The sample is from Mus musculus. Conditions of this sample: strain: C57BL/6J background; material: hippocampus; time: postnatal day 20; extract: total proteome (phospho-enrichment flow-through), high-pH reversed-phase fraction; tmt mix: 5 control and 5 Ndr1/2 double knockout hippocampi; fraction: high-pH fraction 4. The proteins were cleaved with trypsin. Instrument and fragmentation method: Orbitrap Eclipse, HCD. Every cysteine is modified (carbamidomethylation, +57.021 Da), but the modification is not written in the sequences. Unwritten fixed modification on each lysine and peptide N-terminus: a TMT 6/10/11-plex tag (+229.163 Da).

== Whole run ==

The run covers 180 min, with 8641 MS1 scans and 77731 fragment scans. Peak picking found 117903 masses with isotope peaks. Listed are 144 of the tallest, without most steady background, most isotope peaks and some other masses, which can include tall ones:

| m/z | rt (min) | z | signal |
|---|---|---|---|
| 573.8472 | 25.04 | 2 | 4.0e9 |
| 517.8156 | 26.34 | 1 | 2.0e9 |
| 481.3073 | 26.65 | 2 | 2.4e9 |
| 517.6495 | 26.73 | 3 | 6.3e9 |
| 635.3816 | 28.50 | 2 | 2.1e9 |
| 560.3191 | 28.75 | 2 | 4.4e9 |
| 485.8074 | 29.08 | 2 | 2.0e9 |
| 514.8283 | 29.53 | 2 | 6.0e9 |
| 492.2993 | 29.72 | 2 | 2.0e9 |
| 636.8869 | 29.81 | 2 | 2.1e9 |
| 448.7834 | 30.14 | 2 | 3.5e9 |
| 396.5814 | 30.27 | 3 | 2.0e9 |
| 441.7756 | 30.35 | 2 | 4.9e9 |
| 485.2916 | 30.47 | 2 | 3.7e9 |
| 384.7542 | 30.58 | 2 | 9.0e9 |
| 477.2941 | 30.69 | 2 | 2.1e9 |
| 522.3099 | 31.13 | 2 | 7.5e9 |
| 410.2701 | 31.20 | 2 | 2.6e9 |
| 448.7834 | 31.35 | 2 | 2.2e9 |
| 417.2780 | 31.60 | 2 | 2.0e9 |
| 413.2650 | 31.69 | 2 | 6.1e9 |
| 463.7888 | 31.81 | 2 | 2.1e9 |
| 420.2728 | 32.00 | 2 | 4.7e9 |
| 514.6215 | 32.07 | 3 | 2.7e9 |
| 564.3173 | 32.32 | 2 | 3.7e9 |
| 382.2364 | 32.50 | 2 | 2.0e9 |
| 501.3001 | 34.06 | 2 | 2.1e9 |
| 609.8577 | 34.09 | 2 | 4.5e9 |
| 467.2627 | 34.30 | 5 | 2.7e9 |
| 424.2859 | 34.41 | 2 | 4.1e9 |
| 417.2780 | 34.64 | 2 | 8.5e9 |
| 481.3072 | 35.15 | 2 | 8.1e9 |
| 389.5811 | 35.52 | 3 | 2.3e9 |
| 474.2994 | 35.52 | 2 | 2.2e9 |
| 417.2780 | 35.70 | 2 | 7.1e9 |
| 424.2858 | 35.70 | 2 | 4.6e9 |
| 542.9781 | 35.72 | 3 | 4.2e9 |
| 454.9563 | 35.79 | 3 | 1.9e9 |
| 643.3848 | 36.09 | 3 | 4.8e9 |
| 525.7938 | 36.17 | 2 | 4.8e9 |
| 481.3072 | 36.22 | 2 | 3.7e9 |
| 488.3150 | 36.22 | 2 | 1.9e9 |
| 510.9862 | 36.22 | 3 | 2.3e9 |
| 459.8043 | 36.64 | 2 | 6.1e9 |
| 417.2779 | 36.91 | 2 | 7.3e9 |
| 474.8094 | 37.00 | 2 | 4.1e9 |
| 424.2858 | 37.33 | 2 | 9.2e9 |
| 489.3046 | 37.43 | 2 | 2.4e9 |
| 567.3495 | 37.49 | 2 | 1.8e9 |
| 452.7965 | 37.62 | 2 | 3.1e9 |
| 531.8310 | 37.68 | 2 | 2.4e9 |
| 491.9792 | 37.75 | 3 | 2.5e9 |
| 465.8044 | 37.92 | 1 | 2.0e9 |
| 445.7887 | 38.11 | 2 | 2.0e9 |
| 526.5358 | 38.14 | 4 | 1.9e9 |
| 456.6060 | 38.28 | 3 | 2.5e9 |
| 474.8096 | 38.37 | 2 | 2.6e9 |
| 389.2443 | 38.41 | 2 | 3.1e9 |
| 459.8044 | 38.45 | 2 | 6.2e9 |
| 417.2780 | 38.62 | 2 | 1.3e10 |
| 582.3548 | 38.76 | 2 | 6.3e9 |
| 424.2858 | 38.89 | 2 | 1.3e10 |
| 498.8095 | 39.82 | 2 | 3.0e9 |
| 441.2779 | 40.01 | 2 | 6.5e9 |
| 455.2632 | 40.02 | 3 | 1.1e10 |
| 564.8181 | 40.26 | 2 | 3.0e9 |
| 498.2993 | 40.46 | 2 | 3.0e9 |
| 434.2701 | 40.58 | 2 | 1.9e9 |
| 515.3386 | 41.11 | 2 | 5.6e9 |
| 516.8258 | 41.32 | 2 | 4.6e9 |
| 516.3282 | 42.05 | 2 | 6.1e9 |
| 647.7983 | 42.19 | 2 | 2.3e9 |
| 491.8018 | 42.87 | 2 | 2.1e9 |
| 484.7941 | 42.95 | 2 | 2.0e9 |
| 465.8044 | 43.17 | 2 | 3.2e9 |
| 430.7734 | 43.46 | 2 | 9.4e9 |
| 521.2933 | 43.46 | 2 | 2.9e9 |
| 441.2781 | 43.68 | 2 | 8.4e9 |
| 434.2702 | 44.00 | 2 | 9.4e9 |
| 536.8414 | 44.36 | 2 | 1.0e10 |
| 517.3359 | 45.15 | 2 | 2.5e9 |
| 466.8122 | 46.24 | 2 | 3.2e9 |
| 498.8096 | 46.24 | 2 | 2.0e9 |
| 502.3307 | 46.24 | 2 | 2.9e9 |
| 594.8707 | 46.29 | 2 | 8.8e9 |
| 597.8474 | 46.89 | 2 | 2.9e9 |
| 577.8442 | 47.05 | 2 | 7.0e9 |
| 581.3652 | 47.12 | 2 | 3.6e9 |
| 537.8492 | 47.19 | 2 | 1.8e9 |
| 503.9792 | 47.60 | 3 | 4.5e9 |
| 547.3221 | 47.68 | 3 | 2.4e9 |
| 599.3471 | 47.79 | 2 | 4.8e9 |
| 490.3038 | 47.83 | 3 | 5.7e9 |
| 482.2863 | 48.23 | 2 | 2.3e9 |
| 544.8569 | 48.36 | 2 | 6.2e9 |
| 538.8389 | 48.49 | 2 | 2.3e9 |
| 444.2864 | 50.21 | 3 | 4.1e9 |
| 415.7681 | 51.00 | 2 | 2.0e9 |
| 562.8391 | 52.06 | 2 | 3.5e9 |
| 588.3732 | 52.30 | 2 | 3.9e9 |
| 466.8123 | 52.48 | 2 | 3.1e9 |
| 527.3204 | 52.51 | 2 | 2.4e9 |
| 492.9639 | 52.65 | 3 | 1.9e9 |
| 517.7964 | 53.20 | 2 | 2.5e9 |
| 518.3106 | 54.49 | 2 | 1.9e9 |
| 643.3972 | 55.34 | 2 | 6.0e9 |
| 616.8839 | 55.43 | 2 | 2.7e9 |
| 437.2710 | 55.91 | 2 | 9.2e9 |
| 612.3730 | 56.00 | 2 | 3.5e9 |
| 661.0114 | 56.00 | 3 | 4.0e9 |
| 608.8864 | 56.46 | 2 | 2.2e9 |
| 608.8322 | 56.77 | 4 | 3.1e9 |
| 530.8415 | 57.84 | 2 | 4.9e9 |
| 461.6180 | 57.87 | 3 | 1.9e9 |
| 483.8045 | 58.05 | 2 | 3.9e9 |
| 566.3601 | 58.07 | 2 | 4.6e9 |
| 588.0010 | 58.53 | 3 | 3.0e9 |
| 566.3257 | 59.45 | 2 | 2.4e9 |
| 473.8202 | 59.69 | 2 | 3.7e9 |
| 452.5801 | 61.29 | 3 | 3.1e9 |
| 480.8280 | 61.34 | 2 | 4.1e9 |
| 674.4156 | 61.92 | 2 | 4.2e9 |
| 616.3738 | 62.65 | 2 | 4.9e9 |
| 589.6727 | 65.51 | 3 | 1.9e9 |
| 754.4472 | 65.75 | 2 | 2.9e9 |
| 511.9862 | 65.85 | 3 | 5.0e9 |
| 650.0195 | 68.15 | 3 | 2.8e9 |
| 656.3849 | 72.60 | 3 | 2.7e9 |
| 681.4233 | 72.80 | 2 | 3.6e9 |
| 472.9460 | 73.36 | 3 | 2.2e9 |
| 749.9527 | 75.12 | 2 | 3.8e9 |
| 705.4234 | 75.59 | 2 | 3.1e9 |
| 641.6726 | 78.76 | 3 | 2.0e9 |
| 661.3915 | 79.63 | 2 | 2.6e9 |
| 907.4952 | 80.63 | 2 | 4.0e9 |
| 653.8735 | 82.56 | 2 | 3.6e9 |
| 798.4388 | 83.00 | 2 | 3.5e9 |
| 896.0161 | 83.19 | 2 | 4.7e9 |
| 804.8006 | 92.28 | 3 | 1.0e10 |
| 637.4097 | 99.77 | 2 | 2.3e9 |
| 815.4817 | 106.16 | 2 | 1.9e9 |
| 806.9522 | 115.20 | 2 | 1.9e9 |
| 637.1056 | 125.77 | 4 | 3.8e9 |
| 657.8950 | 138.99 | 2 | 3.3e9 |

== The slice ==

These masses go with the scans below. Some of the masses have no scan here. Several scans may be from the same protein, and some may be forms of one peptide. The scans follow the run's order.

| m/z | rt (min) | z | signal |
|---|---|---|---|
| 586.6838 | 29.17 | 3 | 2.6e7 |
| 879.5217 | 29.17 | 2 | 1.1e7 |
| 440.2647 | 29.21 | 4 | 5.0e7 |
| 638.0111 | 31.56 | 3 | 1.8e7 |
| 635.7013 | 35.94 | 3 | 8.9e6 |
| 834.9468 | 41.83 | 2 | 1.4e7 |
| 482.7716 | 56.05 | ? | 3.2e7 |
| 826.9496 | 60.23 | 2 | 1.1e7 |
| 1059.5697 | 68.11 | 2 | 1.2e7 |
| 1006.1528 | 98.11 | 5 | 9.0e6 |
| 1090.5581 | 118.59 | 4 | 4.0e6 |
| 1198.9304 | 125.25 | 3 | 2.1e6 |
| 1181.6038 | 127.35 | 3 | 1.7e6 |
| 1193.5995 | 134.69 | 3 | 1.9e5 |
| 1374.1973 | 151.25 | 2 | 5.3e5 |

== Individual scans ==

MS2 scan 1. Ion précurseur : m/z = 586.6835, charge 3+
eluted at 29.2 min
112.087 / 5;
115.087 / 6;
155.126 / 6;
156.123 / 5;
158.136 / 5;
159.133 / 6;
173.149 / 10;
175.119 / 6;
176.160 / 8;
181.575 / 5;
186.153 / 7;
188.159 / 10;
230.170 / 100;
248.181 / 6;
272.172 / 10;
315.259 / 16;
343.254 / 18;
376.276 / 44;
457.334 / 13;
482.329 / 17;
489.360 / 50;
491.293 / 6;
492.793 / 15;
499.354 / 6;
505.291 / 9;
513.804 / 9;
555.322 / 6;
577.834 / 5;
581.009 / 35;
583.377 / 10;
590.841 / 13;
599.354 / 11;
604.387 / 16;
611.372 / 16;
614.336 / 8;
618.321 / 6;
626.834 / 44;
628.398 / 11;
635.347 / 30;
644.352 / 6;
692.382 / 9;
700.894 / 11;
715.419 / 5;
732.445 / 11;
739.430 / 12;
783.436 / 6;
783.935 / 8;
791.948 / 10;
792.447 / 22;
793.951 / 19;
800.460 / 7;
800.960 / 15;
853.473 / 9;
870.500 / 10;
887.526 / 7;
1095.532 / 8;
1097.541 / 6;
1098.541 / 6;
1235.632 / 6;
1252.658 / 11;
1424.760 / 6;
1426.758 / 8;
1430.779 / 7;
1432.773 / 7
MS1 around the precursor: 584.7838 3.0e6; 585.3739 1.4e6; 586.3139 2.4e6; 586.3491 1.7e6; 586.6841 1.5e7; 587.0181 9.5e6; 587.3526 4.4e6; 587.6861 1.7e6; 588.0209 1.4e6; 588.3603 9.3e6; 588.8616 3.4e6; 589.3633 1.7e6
Fragment matches: 112.087 is immonium R-NH3 | 230.170 is whole tag | 315.259 is a1 | 343.254 is b1 | 376.276 is y1 | 482.329 is b2-NH3 | 489.360 is y2 | 492.793 is y6-H2O^2 | 499.354 is b2 | 505.291 is b6-NH3^2 | 513.804 is b6^2 | 577.834 is b7^2 | 581.009 is prec-NH3^3 | 604.387 is y3 | 611.372 is b3-NH3 | 626.834 is b8-NH3^2 | 628.398 is b3 | 635.347 is b8^2 | 715.419 is y4-NH3 | 732.445 is y4 | 739.430 is b4-NH3 | 853.473 is b5-NH3 | 870.500 is b5 | 1252.658 is b8-NH3
Possible peptides:
  IREQNRQDIK - 0.99

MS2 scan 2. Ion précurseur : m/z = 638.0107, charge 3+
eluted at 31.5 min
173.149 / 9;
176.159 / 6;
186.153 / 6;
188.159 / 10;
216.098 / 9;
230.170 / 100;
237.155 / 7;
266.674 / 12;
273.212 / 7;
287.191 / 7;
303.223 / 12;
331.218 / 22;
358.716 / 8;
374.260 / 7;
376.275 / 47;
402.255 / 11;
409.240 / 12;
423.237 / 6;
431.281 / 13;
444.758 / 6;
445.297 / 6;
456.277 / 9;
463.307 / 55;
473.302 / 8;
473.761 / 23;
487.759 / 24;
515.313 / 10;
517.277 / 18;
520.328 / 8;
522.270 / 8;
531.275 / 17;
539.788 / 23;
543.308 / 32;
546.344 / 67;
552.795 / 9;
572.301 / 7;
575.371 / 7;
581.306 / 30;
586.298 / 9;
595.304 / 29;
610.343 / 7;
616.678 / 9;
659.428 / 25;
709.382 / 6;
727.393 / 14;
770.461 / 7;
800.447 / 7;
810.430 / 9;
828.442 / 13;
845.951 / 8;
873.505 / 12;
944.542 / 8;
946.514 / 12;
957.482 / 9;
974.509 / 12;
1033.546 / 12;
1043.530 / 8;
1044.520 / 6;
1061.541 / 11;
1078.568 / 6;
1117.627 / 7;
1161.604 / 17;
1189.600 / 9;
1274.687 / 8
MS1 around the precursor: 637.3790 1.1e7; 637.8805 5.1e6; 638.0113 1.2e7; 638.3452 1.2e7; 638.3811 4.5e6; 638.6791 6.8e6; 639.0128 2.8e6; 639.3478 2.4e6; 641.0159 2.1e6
Fragment matches: 230.170 is whole tag | 237.155 is b2^2 | 376.275 is y1 | 423.237 is b6^2 | 445.297 is y2-H2O | 456.277 is b2-NH3 | 463.307 is y2 | 473.302 is b2 | 487.759 is b7^2 | 522.270 is b8-H2O^2 | 531.275 is b8^2 | 543.308 is b3-NH3 | 546.344 is y3-CH4SO | 586.298 is b9-H2O^2 | 595.304 is b9^2 | 610.343 is y3 | 616.678 is prec-CH4SO^3 | 659.428 is y4-CH4SO | 727.393 is b5-NH3 | 828.442 is b6-NH3 | 946.514 is a7 | 957.482 is b7-NH3 | 974.509 is b7 | 1033.546 is a8 | 1043.530 is b8-H2O | 1044.520 is b8-NH3 | 1061.541 is b8 | 1161.604 is a9 | 1189.600 is b9
Possible peptides:
  SRSPSTESQLM[+15.9949]SK - 0.99

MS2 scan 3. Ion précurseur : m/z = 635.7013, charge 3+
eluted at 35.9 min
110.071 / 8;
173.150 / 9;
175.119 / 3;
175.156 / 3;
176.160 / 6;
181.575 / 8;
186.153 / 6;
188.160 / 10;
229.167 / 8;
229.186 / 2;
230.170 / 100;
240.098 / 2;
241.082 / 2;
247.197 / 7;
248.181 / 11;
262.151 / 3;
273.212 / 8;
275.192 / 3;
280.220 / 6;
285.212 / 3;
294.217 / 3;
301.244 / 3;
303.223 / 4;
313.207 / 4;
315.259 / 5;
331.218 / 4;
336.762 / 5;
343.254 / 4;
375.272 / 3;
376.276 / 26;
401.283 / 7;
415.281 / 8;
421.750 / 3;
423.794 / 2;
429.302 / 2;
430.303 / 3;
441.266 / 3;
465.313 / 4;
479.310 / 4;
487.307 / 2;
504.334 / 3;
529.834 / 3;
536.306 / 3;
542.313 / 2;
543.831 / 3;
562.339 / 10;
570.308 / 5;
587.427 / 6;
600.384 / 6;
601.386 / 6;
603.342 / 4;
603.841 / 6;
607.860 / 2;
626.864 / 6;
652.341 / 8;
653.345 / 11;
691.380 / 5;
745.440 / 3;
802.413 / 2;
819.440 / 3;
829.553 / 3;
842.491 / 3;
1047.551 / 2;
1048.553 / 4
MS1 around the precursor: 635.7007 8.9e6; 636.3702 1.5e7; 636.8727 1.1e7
Fragment matches: 230.170 is whole tag | 294.217 is b1^2 | 376.276 is y1 | 415.281 is b3^2 | 479.310 is b4^2 | 487.307 is y2-H2O | 543.831 is b5^2 | 562.339 is y3 | 587.427 is b1 | 607.860 is b6^2 | 691.380 is y4 | 802.413 is y5-NH3 | 819.440 is y5 | 829.553 is b3
Possible peptides:
  KLEQEQEGEK - 0.99

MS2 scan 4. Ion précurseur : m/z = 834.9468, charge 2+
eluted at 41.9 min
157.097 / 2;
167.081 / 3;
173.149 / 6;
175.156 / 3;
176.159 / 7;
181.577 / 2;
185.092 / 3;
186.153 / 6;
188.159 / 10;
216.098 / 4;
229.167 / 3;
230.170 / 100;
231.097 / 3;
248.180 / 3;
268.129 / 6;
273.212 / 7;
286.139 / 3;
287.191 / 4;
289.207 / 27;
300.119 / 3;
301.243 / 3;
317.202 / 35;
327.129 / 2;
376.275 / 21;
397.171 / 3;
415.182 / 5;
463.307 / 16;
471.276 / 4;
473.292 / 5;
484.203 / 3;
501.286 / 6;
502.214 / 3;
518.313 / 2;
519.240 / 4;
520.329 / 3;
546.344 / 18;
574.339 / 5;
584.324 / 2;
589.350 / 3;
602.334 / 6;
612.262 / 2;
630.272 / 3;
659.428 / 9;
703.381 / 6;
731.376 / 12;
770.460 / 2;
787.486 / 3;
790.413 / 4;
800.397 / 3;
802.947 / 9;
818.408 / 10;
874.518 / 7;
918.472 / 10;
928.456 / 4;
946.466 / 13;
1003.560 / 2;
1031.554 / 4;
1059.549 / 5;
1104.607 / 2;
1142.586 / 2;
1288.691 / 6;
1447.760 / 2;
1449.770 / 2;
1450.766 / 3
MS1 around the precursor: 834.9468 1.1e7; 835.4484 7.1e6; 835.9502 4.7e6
Compared with scan 2, the neutral mass is about 243.13 Da lighter. Shared peaks include that scan's y1 and y2. Moved by the same mass: scan 2's b7 to 731.376 (b5 here), b8 to 818.408 (b6 here), b9 to 946.466 (b7 here).
Fragment matches: 230.170 is whole tag | 268.129 is internal PST-H2O | 286.139 is internal PST | 289.207 is a1 | 317.202 is b1 | 376.275 is y1 | 415.182 is internal PSTE | 463.307 is y2 | 473.292 is a3 | 501.286 is b3 | 502.214 is internal PSTES | 546.344 is y3-CH4SO | 574.339 is a4 | 584.324 is b4-H2O | 602.334 is b4 | 630.272 is internal PSTESQ | 659.428 is y4-CH4SO | 703.381 is a5 | 731.376 is b5 | 787.486 is y5-CH4SO | 790.413 is a6 | 800.397 is b6-H2O | 802.947 is prec-CH4SO^2 | 818.408 is b6 | 874.518 is y6-CH4SO | 918.472 is a7 | 928.456 is b7-H2O | 946.466 is b7 | 1003.560 is y7-CH4SO | 1031.554 is a8 | 1059.549 is b8 | 1104.607 is y8-CH4SO | 1142.586 is b9-CH4SO | 1288.691 is y10-CH4SO
Possible peptides:
  SPSTESQLM[+15.9949]SK - 0.99

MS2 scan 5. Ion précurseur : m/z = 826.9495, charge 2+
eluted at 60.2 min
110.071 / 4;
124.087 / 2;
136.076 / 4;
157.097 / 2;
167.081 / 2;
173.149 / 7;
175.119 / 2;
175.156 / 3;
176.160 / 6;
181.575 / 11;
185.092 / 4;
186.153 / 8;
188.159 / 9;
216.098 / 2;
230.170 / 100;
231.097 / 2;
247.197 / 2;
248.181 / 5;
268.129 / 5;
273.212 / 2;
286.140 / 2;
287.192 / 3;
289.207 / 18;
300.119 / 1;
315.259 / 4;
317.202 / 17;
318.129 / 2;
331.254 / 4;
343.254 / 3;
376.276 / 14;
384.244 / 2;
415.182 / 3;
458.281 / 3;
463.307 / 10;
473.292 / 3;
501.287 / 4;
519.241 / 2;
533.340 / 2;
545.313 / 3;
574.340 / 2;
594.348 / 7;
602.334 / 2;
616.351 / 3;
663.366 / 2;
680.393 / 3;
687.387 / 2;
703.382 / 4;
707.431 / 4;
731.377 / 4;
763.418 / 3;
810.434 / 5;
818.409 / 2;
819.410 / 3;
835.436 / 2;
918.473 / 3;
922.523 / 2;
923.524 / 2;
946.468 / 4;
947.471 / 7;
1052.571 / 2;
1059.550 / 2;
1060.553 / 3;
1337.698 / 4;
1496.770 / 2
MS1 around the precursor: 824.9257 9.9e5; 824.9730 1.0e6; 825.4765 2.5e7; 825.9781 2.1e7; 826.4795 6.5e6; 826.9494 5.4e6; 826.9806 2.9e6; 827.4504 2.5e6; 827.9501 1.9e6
Against scan 4, this peptide measures about 15.99 Da lighter. Recurring here: scan 4's b3, b4, b5, b6, b7, b8, y1 and y2.
Fragment matches: 230.170 is whole tag | 268.129 is internal PST-H2O | 286.140 is internal PST | 289.207 is a1 | 300.119 is internal STE-H2O | 317.202 is b1 | 318.129 is internal STE | 376.276 is y1 | 415.182 is internal PSTE | 463.307 is y2 | 473.292 is a3 | 501.287 is b3 | 574.340 is a4 | 594.348 is y3 | 602.334 is b4 | 703.382 is a5 | 707.431 is y4 | 731.377 is b5 | 818.409 is b6 | 918.473 is a7 | 922.523 is y6 | 946.468 is b7 | 1059.550 is b8
Possible peptides:
  SPSTESQLMSK - 0.99

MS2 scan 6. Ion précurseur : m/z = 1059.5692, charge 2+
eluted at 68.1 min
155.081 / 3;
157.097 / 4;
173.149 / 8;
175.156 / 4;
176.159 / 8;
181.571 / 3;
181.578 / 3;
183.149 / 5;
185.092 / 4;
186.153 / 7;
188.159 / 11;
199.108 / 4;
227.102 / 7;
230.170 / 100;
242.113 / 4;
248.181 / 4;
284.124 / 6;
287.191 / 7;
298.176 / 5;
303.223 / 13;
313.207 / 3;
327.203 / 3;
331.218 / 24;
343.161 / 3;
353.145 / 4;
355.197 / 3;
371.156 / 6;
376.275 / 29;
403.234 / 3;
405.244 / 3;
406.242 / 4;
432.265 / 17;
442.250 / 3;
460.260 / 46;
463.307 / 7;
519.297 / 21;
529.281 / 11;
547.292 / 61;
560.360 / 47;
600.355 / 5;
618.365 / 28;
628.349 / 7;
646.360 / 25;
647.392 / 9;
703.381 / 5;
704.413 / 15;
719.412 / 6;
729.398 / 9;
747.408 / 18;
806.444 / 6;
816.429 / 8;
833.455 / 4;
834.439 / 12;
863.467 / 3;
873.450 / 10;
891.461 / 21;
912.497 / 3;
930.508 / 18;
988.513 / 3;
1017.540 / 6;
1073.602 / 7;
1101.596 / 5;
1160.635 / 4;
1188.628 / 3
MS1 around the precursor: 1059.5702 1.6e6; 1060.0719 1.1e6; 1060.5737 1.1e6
Fragment matches: 155.081 is internal GP | 157.097 is internal SP-CO | 185.092 is internal SP | 199.108 is internal PE-CO | 227.102 is internal PE | 230.170 is whole tag | 242.113 is internal SGP | 284.124 is internal PEG | 298.176 is internal PLS | 303.223 is a1 | 331.218 is b1 | 343.161 is internal TSGP | 355.197 is internal SGPL | 371.156 is internal SPEG | 376.275 is y1 | 432.265 is a2 | 442.250 is b2-H2O | 460.260 is b2 | 463.307 is y2 | 519.297 is a3 | 529.281 is b3-H2O | 547.292 is b3 | 560.360 is y3 | 618.365 is a4 | 628.349 is b4-H2O | 646.360 is b4 | 647.392 is y4 | 704.413 is y5 | 719.412 is a5 | 729.398 is b5-H2O | 747.408 is b5 | 806.444 is a6 | 816.429 is b6-H2O | 833.455 is y6 | 834.439 is b6 | 863.467 is a7 | 873.450 is b7-H2O | 891.461 is b7 | 912.497 is y7-H2O | 930.508 is y7 | 988.513 is b8 | 1017.540 is y8 | 1073.602 is a9 | 1101.596 is b9 | 1160.635 is a10 | 1188.628 is b10
Possible peptides:
  TESVTSGPLSPEGSPSK - 0.99

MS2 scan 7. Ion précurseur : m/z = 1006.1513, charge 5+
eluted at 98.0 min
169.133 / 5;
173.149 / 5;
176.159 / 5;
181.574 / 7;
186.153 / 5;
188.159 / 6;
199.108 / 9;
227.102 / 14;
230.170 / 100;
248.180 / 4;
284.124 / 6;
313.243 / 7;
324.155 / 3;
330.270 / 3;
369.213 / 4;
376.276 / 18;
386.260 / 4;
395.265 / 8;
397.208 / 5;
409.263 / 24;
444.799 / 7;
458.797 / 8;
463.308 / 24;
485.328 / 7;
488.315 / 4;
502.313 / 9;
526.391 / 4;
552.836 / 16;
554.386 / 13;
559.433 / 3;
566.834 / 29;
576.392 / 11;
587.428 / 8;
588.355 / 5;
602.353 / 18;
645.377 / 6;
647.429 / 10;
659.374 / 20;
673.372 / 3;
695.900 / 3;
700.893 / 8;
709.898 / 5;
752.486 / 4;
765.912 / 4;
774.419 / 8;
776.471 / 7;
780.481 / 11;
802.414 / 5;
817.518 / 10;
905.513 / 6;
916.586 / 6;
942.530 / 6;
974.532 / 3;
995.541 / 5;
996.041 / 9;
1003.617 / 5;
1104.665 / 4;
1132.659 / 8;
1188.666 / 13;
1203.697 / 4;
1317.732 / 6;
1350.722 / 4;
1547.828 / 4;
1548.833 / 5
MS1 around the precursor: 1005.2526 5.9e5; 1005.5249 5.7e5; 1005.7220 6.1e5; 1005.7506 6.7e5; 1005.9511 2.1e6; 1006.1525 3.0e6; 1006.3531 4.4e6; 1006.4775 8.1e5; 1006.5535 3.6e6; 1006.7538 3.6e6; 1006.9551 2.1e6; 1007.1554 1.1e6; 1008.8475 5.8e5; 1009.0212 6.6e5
Fragment matches: 199.108 is internal EP-CO | 227.102 is internal EP | 230.170 is whole tag | 284.124 is internal PEG | 324.155 is internal PEP | 376.276 is y1 | 397.208 is internal PEGL | 409.263 is b3^2 | 458.797 is b4^2 | 463.308 is y2 | 502.313 is b5^2 | 554.386 is internal PVK | 559.433 is a1 | 566.834 is b6^2 | 576.392 is y3 | 587.428 is b1 | 602.353 is b7^2 | 647.429 is y4 | 659.374 is b8^2 | 673.372 is internal GKEE | 700.893 is b9-H2O^2 | 709.898 is b9^2 | 765.912 is b10-NH3^2 | 774.419 is b10^2 | 776.471 is y5 | 780.481 is internal PEPVK | 817.518 is b3 | 905.513 is y6 | 916.586 is b4 | 995.541 is y14^2 | 996.041 is y14^2 M+1 | 1003.617 is b5 | 1104.665 is a6 | 1132.659 is b6 | 1188.666 is y9 | 1203.697 is b7 | 1317.732 is b8 | 1547.828 is b10 | 1548.833 is b10 M+1
Possible peptides:
  KTEVSEANTEPEPVKPEGLVVN[+0.9840]GKEEEPSVEEALSK selected as M+1 - 0.90

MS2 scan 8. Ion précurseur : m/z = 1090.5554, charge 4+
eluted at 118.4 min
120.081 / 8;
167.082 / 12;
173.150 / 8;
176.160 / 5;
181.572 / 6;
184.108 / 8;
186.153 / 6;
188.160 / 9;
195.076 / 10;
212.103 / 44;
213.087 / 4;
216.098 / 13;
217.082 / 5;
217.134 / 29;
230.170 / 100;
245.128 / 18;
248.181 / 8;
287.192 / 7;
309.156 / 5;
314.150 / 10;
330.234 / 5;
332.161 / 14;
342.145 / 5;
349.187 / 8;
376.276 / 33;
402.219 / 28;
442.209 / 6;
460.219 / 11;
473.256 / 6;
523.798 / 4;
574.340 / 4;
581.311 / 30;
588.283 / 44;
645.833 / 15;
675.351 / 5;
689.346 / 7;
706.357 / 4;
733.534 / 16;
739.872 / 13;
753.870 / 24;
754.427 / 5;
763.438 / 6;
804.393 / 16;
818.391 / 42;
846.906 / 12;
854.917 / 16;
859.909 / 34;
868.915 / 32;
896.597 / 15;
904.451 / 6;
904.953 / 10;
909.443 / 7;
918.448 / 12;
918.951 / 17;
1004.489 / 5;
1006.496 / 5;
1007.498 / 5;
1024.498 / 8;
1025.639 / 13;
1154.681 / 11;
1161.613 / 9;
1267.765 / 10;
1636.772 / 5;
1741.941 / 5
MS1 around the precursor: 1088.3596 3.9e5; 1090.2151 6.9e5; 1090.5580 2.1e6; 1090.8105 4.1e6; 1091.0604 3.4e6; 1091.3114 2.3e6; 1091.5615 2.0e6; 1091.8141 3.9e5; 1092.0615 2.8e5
Fragment matches: 120.081 is immonium F | 184.108 is internal PN-CO | 212.103 is internal PN | 216.098 is internal SQ | 217.082 is internal DT | 217.134 is internal PF-CO | 230.170 is whole tag | 245.128 is internal PF | 287.192 is b1 | 309.156 is internal PNP | 314.150 is internal PFS-H2O | 332.161 is internal PFS | 376.276 is y1 | 402.219 is b2 | 460.219 is internal PFSQ | 473.256 is b3 | 523.798 is b6^2 | 574.340 is internal DTK | 581.311 is b7^2 | 588.283 is b4 | 645.833 is b8^2 | 689.346 is b9^2 | 733.534 is y2 | 753.870 is b10^2 | 754.427 is y8-NH3^2 | 818.391 is b11^2 | 859.909 is b12-H2O^2 | 868.915 is b12^2 | 896.597 is y3 | 909.443 is b13-H2O^2 | 918.448 is b13^2 | 918.951 is b13^2 M+1 | 1025.639 is y4 | 1154.681 is y5 | 1161.613 is b7 | 1267.765 is y6
Possible peptides:
  GDADTKDESEETVPNPFSQLTDQELEEYKK - 0.99

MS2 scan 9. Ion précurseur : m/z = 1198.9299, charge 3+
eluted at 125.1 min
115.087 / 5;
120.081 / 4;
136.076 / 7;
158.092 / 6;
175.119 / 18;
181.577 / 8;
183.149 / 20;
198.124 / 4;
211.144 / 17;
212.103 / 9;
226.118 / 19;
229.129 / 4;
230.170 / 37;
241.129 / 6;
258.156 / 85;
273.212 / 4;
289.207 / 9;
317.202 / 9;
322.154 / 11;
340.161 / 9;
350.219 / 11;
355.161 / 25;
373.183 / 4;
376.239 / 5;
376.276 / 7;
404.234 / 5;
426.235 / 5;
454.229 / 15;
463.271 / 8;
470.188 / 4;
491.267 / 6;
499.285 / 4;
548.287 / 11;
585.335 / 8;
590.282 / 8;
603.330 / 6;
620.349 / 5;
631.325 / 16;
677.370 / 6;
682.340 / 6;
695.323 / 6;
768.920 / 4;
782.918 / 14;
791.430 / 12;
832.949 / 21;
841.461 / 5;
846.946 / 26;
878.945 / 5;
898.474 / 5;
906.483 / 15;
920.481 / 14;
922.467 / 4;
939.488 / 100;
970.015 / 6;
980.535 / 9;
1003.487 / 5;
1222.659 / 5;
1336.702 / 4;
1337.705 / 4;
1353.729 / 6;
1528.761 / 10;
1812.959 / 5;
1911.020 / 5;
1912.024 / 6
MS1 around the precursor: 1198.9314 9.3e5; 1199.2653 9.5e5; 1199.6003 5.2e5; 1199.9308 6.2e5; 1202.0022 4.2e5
Fragment matches: 120.081 is immonium F | 136.076 is immonium Y | 158.092 is y1-NH3 | 175.119 is y1 | 230.170 is whole tag | 258.156 is y2-CH4SO | 289.207 is a1 | 317.202 is b1 | 322.154 is y2 | 373.183 is y3-CH4SO | 376.239 is a2 | 404.234 is b2 | 463.271 is a3 | 491.267 is b3 | 548.287 is b4 | 585.335 is y5-CH4SO | 631.325 is y5-H2O | 695.323 is b5 | 841.461 is b7-CH4SO | 878.945 is b14^2 | 939.488 is y8-CH4SO | 1003.487 is y8 | 1353.729 is b11-CH4SO | 1528.761 is y13-CH4SO
Possible peptides:
  SSSGM[+15.9949]PIRIENPNQFVPLYTDPQEVLDM[+15.9949]R - 0.90

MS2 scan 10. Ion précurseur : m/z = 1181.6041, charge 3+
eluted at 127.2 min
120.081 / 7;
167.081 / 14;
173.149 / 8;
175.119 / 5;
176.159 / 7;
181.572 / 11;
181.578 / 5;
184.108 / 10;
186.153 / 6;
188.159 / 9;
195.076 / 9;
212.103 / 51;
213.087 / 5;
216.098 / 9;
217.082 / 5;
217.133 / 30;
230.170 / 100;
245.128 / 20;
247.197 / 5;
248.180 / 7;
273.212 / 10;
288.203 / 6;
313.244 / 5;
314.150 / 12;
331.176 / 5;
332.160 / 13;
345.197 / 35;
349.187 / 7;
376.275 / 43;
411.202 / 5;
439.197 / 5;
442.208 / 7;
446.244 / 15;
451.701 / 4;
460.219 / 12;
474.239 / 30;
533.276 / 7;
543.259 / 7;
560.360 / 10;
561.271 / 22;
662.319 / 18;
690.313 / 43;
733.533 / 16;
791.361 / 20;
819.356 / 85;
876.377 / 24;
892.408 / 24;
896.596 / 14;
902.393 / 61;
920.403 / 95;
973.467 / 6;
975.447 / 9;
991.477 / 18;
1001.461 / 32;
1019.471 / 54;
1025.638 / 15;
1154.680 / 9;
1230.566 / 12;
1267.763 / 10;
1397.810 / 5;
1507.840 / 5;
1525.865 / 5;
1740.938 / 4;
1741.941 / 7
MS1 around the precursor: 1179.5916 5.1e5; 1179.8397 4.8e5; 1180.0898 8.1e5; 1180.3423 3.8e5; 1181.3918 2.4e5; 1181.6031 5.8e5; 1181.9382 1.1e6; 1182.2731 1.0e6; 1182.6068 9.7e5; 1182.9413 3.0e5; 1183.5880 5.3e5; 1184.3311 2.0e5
Compared with scan 8, this peptide measures about 816.40 Da lighter. Shared peaks include scan 8's y1, y2, y3, y4, y5 and y6.
Fragment matches: 120.081 is immonium F | 184.108 is internal PN-CO | 212.103 is internal PN | 216.098 is internal SQ | 217.082 is internal ES | 217.133 is internal PF-CO | 230.170 is whole tag | 245.128 is internal PF | 314.150 is internal PFS-H2O | 332.160 is internal PFS | 345.197 is b1 | 376.275 is y1 | 446.244 is a2 | 460.219 is internal PFSQ | 474.239 is b2 | 533.276 is a3 | 543.259 is b3-H2O | 561.271 is b3 | 662.319 is a4 | 690.313 is b4 | 733.533 is y2 | 791.361 is a5 | 819.356 is b5 | 892.408 is a6 | 896.596 is y3 | 902.393 is b6-H2O | 920.403 is b6 | 991.477 is a7 | 1001.461 is b7-H2O | 1019.471 is b7 | 1025.638 is y4 | 1154.680 is y5 | 1230.566 is b9 | 1267.763 is y6 | 1507.840 is y8-NH3 | 1740.938 is y10 | 1741.941 is y10 M+1
Possible peptides:
  DESEETVPNPFSQLTDQELEEYKK - 0.99

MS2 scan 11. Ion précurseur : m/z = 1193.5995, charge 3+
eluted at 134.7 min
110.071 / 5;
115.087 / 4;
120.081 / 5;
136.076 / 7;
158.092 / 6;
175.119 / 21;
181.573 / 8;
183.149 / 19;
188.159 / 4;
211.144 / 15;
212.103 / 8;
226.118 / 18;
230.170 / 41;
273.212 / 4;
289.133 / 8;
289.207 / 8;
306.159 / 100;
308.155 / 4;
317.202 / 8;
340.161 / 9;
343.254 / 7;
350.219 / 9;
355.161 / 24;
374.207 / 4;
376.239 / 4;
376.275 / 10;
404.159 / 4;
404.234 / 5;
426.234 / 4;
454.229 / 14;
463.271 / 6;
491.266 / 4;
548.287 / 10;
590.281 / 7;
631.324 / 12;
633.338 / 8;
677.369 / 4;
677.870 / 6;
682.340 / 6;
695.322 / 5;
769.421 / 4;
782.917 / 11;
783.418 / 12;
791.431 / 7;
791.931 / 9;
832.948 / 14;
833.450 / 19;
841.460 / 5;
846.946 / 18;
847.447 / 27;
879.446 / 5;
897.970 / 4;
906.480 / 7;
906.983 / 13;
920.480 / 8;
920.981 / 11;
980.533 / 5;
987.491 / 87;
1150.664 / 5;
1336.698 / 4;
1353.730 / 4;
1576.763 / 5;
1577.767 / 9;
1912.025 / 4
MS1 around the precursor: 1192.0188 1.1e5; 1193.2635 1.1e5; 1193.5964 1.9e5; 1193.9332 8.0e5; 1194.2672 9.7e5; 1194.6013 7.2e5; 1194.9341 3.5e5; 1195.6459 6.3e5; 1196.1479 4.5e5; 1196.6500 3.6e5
Compared with scan 9, the neutral mass is about 15.99 Da lighter. The peaks in common include that scan's b1, b2, b3, b4, b5 and y1. Moved by the same mass: that scan's y2 to 306.159, y8 to 987.491.
Fragment matches: 120.081 is immonium F | 136.076 is immonium Y | 158.092 is y1-NH3 | 175.119 is y1 | 183.149 is internal PI-CO | 211.144 is internal PI | 212.103 is internal NP | 226.118 is internal PQ | 230.170 is whole tag | 289.133 is y2-NH3 | 289.207 is a1 | 306.159 is y2 | 317.202 is b1 | 340.161 is internal PNQ | 355.161 is internal PQE | 374.207 is internal PLY | 376.239 is a2 | 404.159 is y3-NH3 | 404.234 is b2 | 454.229 is internal IENP | 463.271 is a3 | 491.266 is b3 | 548.287 is b4 | 590.281 is internal PLYTD | 631.324 is b5-CH4SO | 633.338 is y5 | 682.340 is internal PQEVLD | 695.322 is b5 | 841.460 is b7-CH4SO | 987.491 is y8 | 1353.730 is b11-CH4SO | 1576.763 is y13 | 1577.767 is y13 M+1
Possible peptides:
  SSSGM[+15.9949]PIRIENPNQFVPLYTDPQEVLDMR - 0.90

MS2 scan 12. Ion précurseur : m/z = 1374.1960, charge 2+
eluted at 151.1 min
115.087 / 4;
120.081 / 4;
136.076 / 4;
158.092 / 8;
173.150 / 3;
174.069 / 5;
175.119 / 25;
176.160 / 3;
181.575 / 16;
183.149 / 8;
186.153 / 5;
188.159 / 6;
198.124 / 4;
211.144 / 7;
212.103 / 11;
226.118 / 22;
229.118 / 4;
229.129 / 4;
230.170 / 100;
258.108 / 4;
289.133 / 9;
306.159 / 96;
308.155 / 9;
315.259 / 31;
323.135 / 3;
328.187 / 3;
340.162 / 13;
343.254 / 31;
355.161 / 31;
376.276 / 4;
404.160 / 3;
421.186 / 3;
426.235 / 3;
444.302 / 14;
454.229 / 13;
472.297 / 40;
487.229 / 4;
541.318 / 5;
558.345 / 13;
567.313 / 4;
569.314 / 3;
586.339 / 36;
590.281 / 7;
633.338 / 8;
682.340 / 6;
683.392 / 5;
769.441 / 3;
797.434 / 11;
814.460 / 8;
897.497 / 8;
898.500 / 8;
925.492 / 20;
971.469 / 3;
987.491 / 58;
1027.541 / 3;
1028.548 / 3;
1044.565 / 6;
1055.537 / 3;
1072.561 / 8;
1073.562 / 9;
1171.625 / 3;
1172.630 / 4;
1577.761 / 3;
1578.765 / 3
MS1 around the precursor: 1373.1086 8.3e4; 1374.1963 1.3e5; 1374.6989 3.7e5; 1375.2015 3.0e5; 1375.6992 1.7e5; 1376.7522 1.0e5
Compared with scan 11, this peptide measures about 831.40 Da lighter. Recurring here: scan 11's y1, y2, y5 and y8.
Fragment matches: 120.081 is immonium F | 136.076 is immonium Y | 158.092 is y1-NH3 | 175.119 is y1 | 183.149 is internal PL-CO | 198.124 is internal PQ-CO | 211.144 is internal PL | 212.103 is internal NP | 226.118 is internal PQ | 229.118 is internal EV | 230.170 is whole tag | 258.108 is internal QE | 289.133 is y2-NH3 | 306.159 is y2 | 315.259 is a1 | 328.187 is internal VLD | 340.162 is internal PNQ | 343.254 is b1 | 355.161 is internal PQE | 404.160 is y3-NH3 | 421.186 is y3 | 444.302 is a2 | 454.229 is internal PQEV | 472.297 is b2 | 487.229 is internal PNQF | 558.345 is a3 | 567.313 is internal PQEVL | 569.314 is b3-NH3 | 586.339 is b3 | 590.281 is internal PLYTD | 633.338 is y5 | 682.340 is internal PQEVLD | 683.392 is b4 | 769.441 is a5 | 797.434 is b5 | 897.497 is a6 | 898.500 is a6 M+1 | 925.492 is b6 | 987.491 is y8 | 1044.565 is a7 | 1055.537 is b7-NH3 | 1072.561 is b7 | 1073.562 is b7 M+1 | 1171.625 is b8 | 1172.630 is b8 M+1
Possible peptides:
  IENPNQFVPLYTDPQEVLDMR - 0.99

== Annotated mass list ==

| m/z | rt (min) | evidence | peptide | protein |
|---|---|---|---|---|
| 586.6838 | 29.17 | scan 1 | IREQNRQDIK | Add2 |
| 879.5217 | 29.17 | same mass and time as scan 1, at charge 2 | IREQNRQDIK | Add2 |
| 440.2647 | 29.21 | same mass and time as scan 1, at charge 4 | IREQNRQDIK | Add2 |
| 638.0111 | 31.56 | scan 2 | SRSPSTESQLM[+15.9949]SK | Add2 |
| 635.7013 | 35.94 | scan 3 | KLEQEQEGEK | Add2 |
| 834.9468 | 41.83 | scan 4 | SPSTESQLM[+15.9949]SK | Add2 |
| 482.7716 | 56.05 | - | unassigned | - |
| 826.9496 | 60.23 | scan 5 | SPSTESQLMSK | Add2 |
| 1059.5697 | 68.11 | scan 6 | TESVTSGPLSPEGSPSK | Add2 |
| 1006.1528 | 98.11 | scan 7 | KTEVSEANTEPEPVKPEGLVVN[+0.9840]GKEEEPSVEEALSK selected as M+1 | Add2 |
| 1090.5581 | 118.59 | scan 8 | GDADTKDESEETVPNPFSQLTDQELEEYKK | Add2 |
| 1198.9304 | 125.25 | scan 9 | SSSGM[+15.9949]PIRIENPNQFVPLYTDPQEVLDM[+15.9949]R | Add2 |
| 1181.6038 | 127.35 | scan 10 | DESEETVPNPFSQLTDQELEEYKK | Add2 |
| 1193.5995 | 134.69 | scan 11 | SSSGM[+15.9949]PIRIENPNQFVPLYTDPQEVLDMR | Add2 |
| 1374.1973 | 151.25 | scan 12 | IENPNQFVPLYTDPQEVLDMR | Add2 |

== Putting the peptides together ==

- Scans 1, 2, 3, 4, 5, 6, 7, 8, 9, 10, 11 and 12: 10 peptides of Beta-adducin (Add2, Q9QYB8). These scans cover residues 471-499, 502-511, 528-570, 576-585, 628-663 and 683-699 of its 725 residues.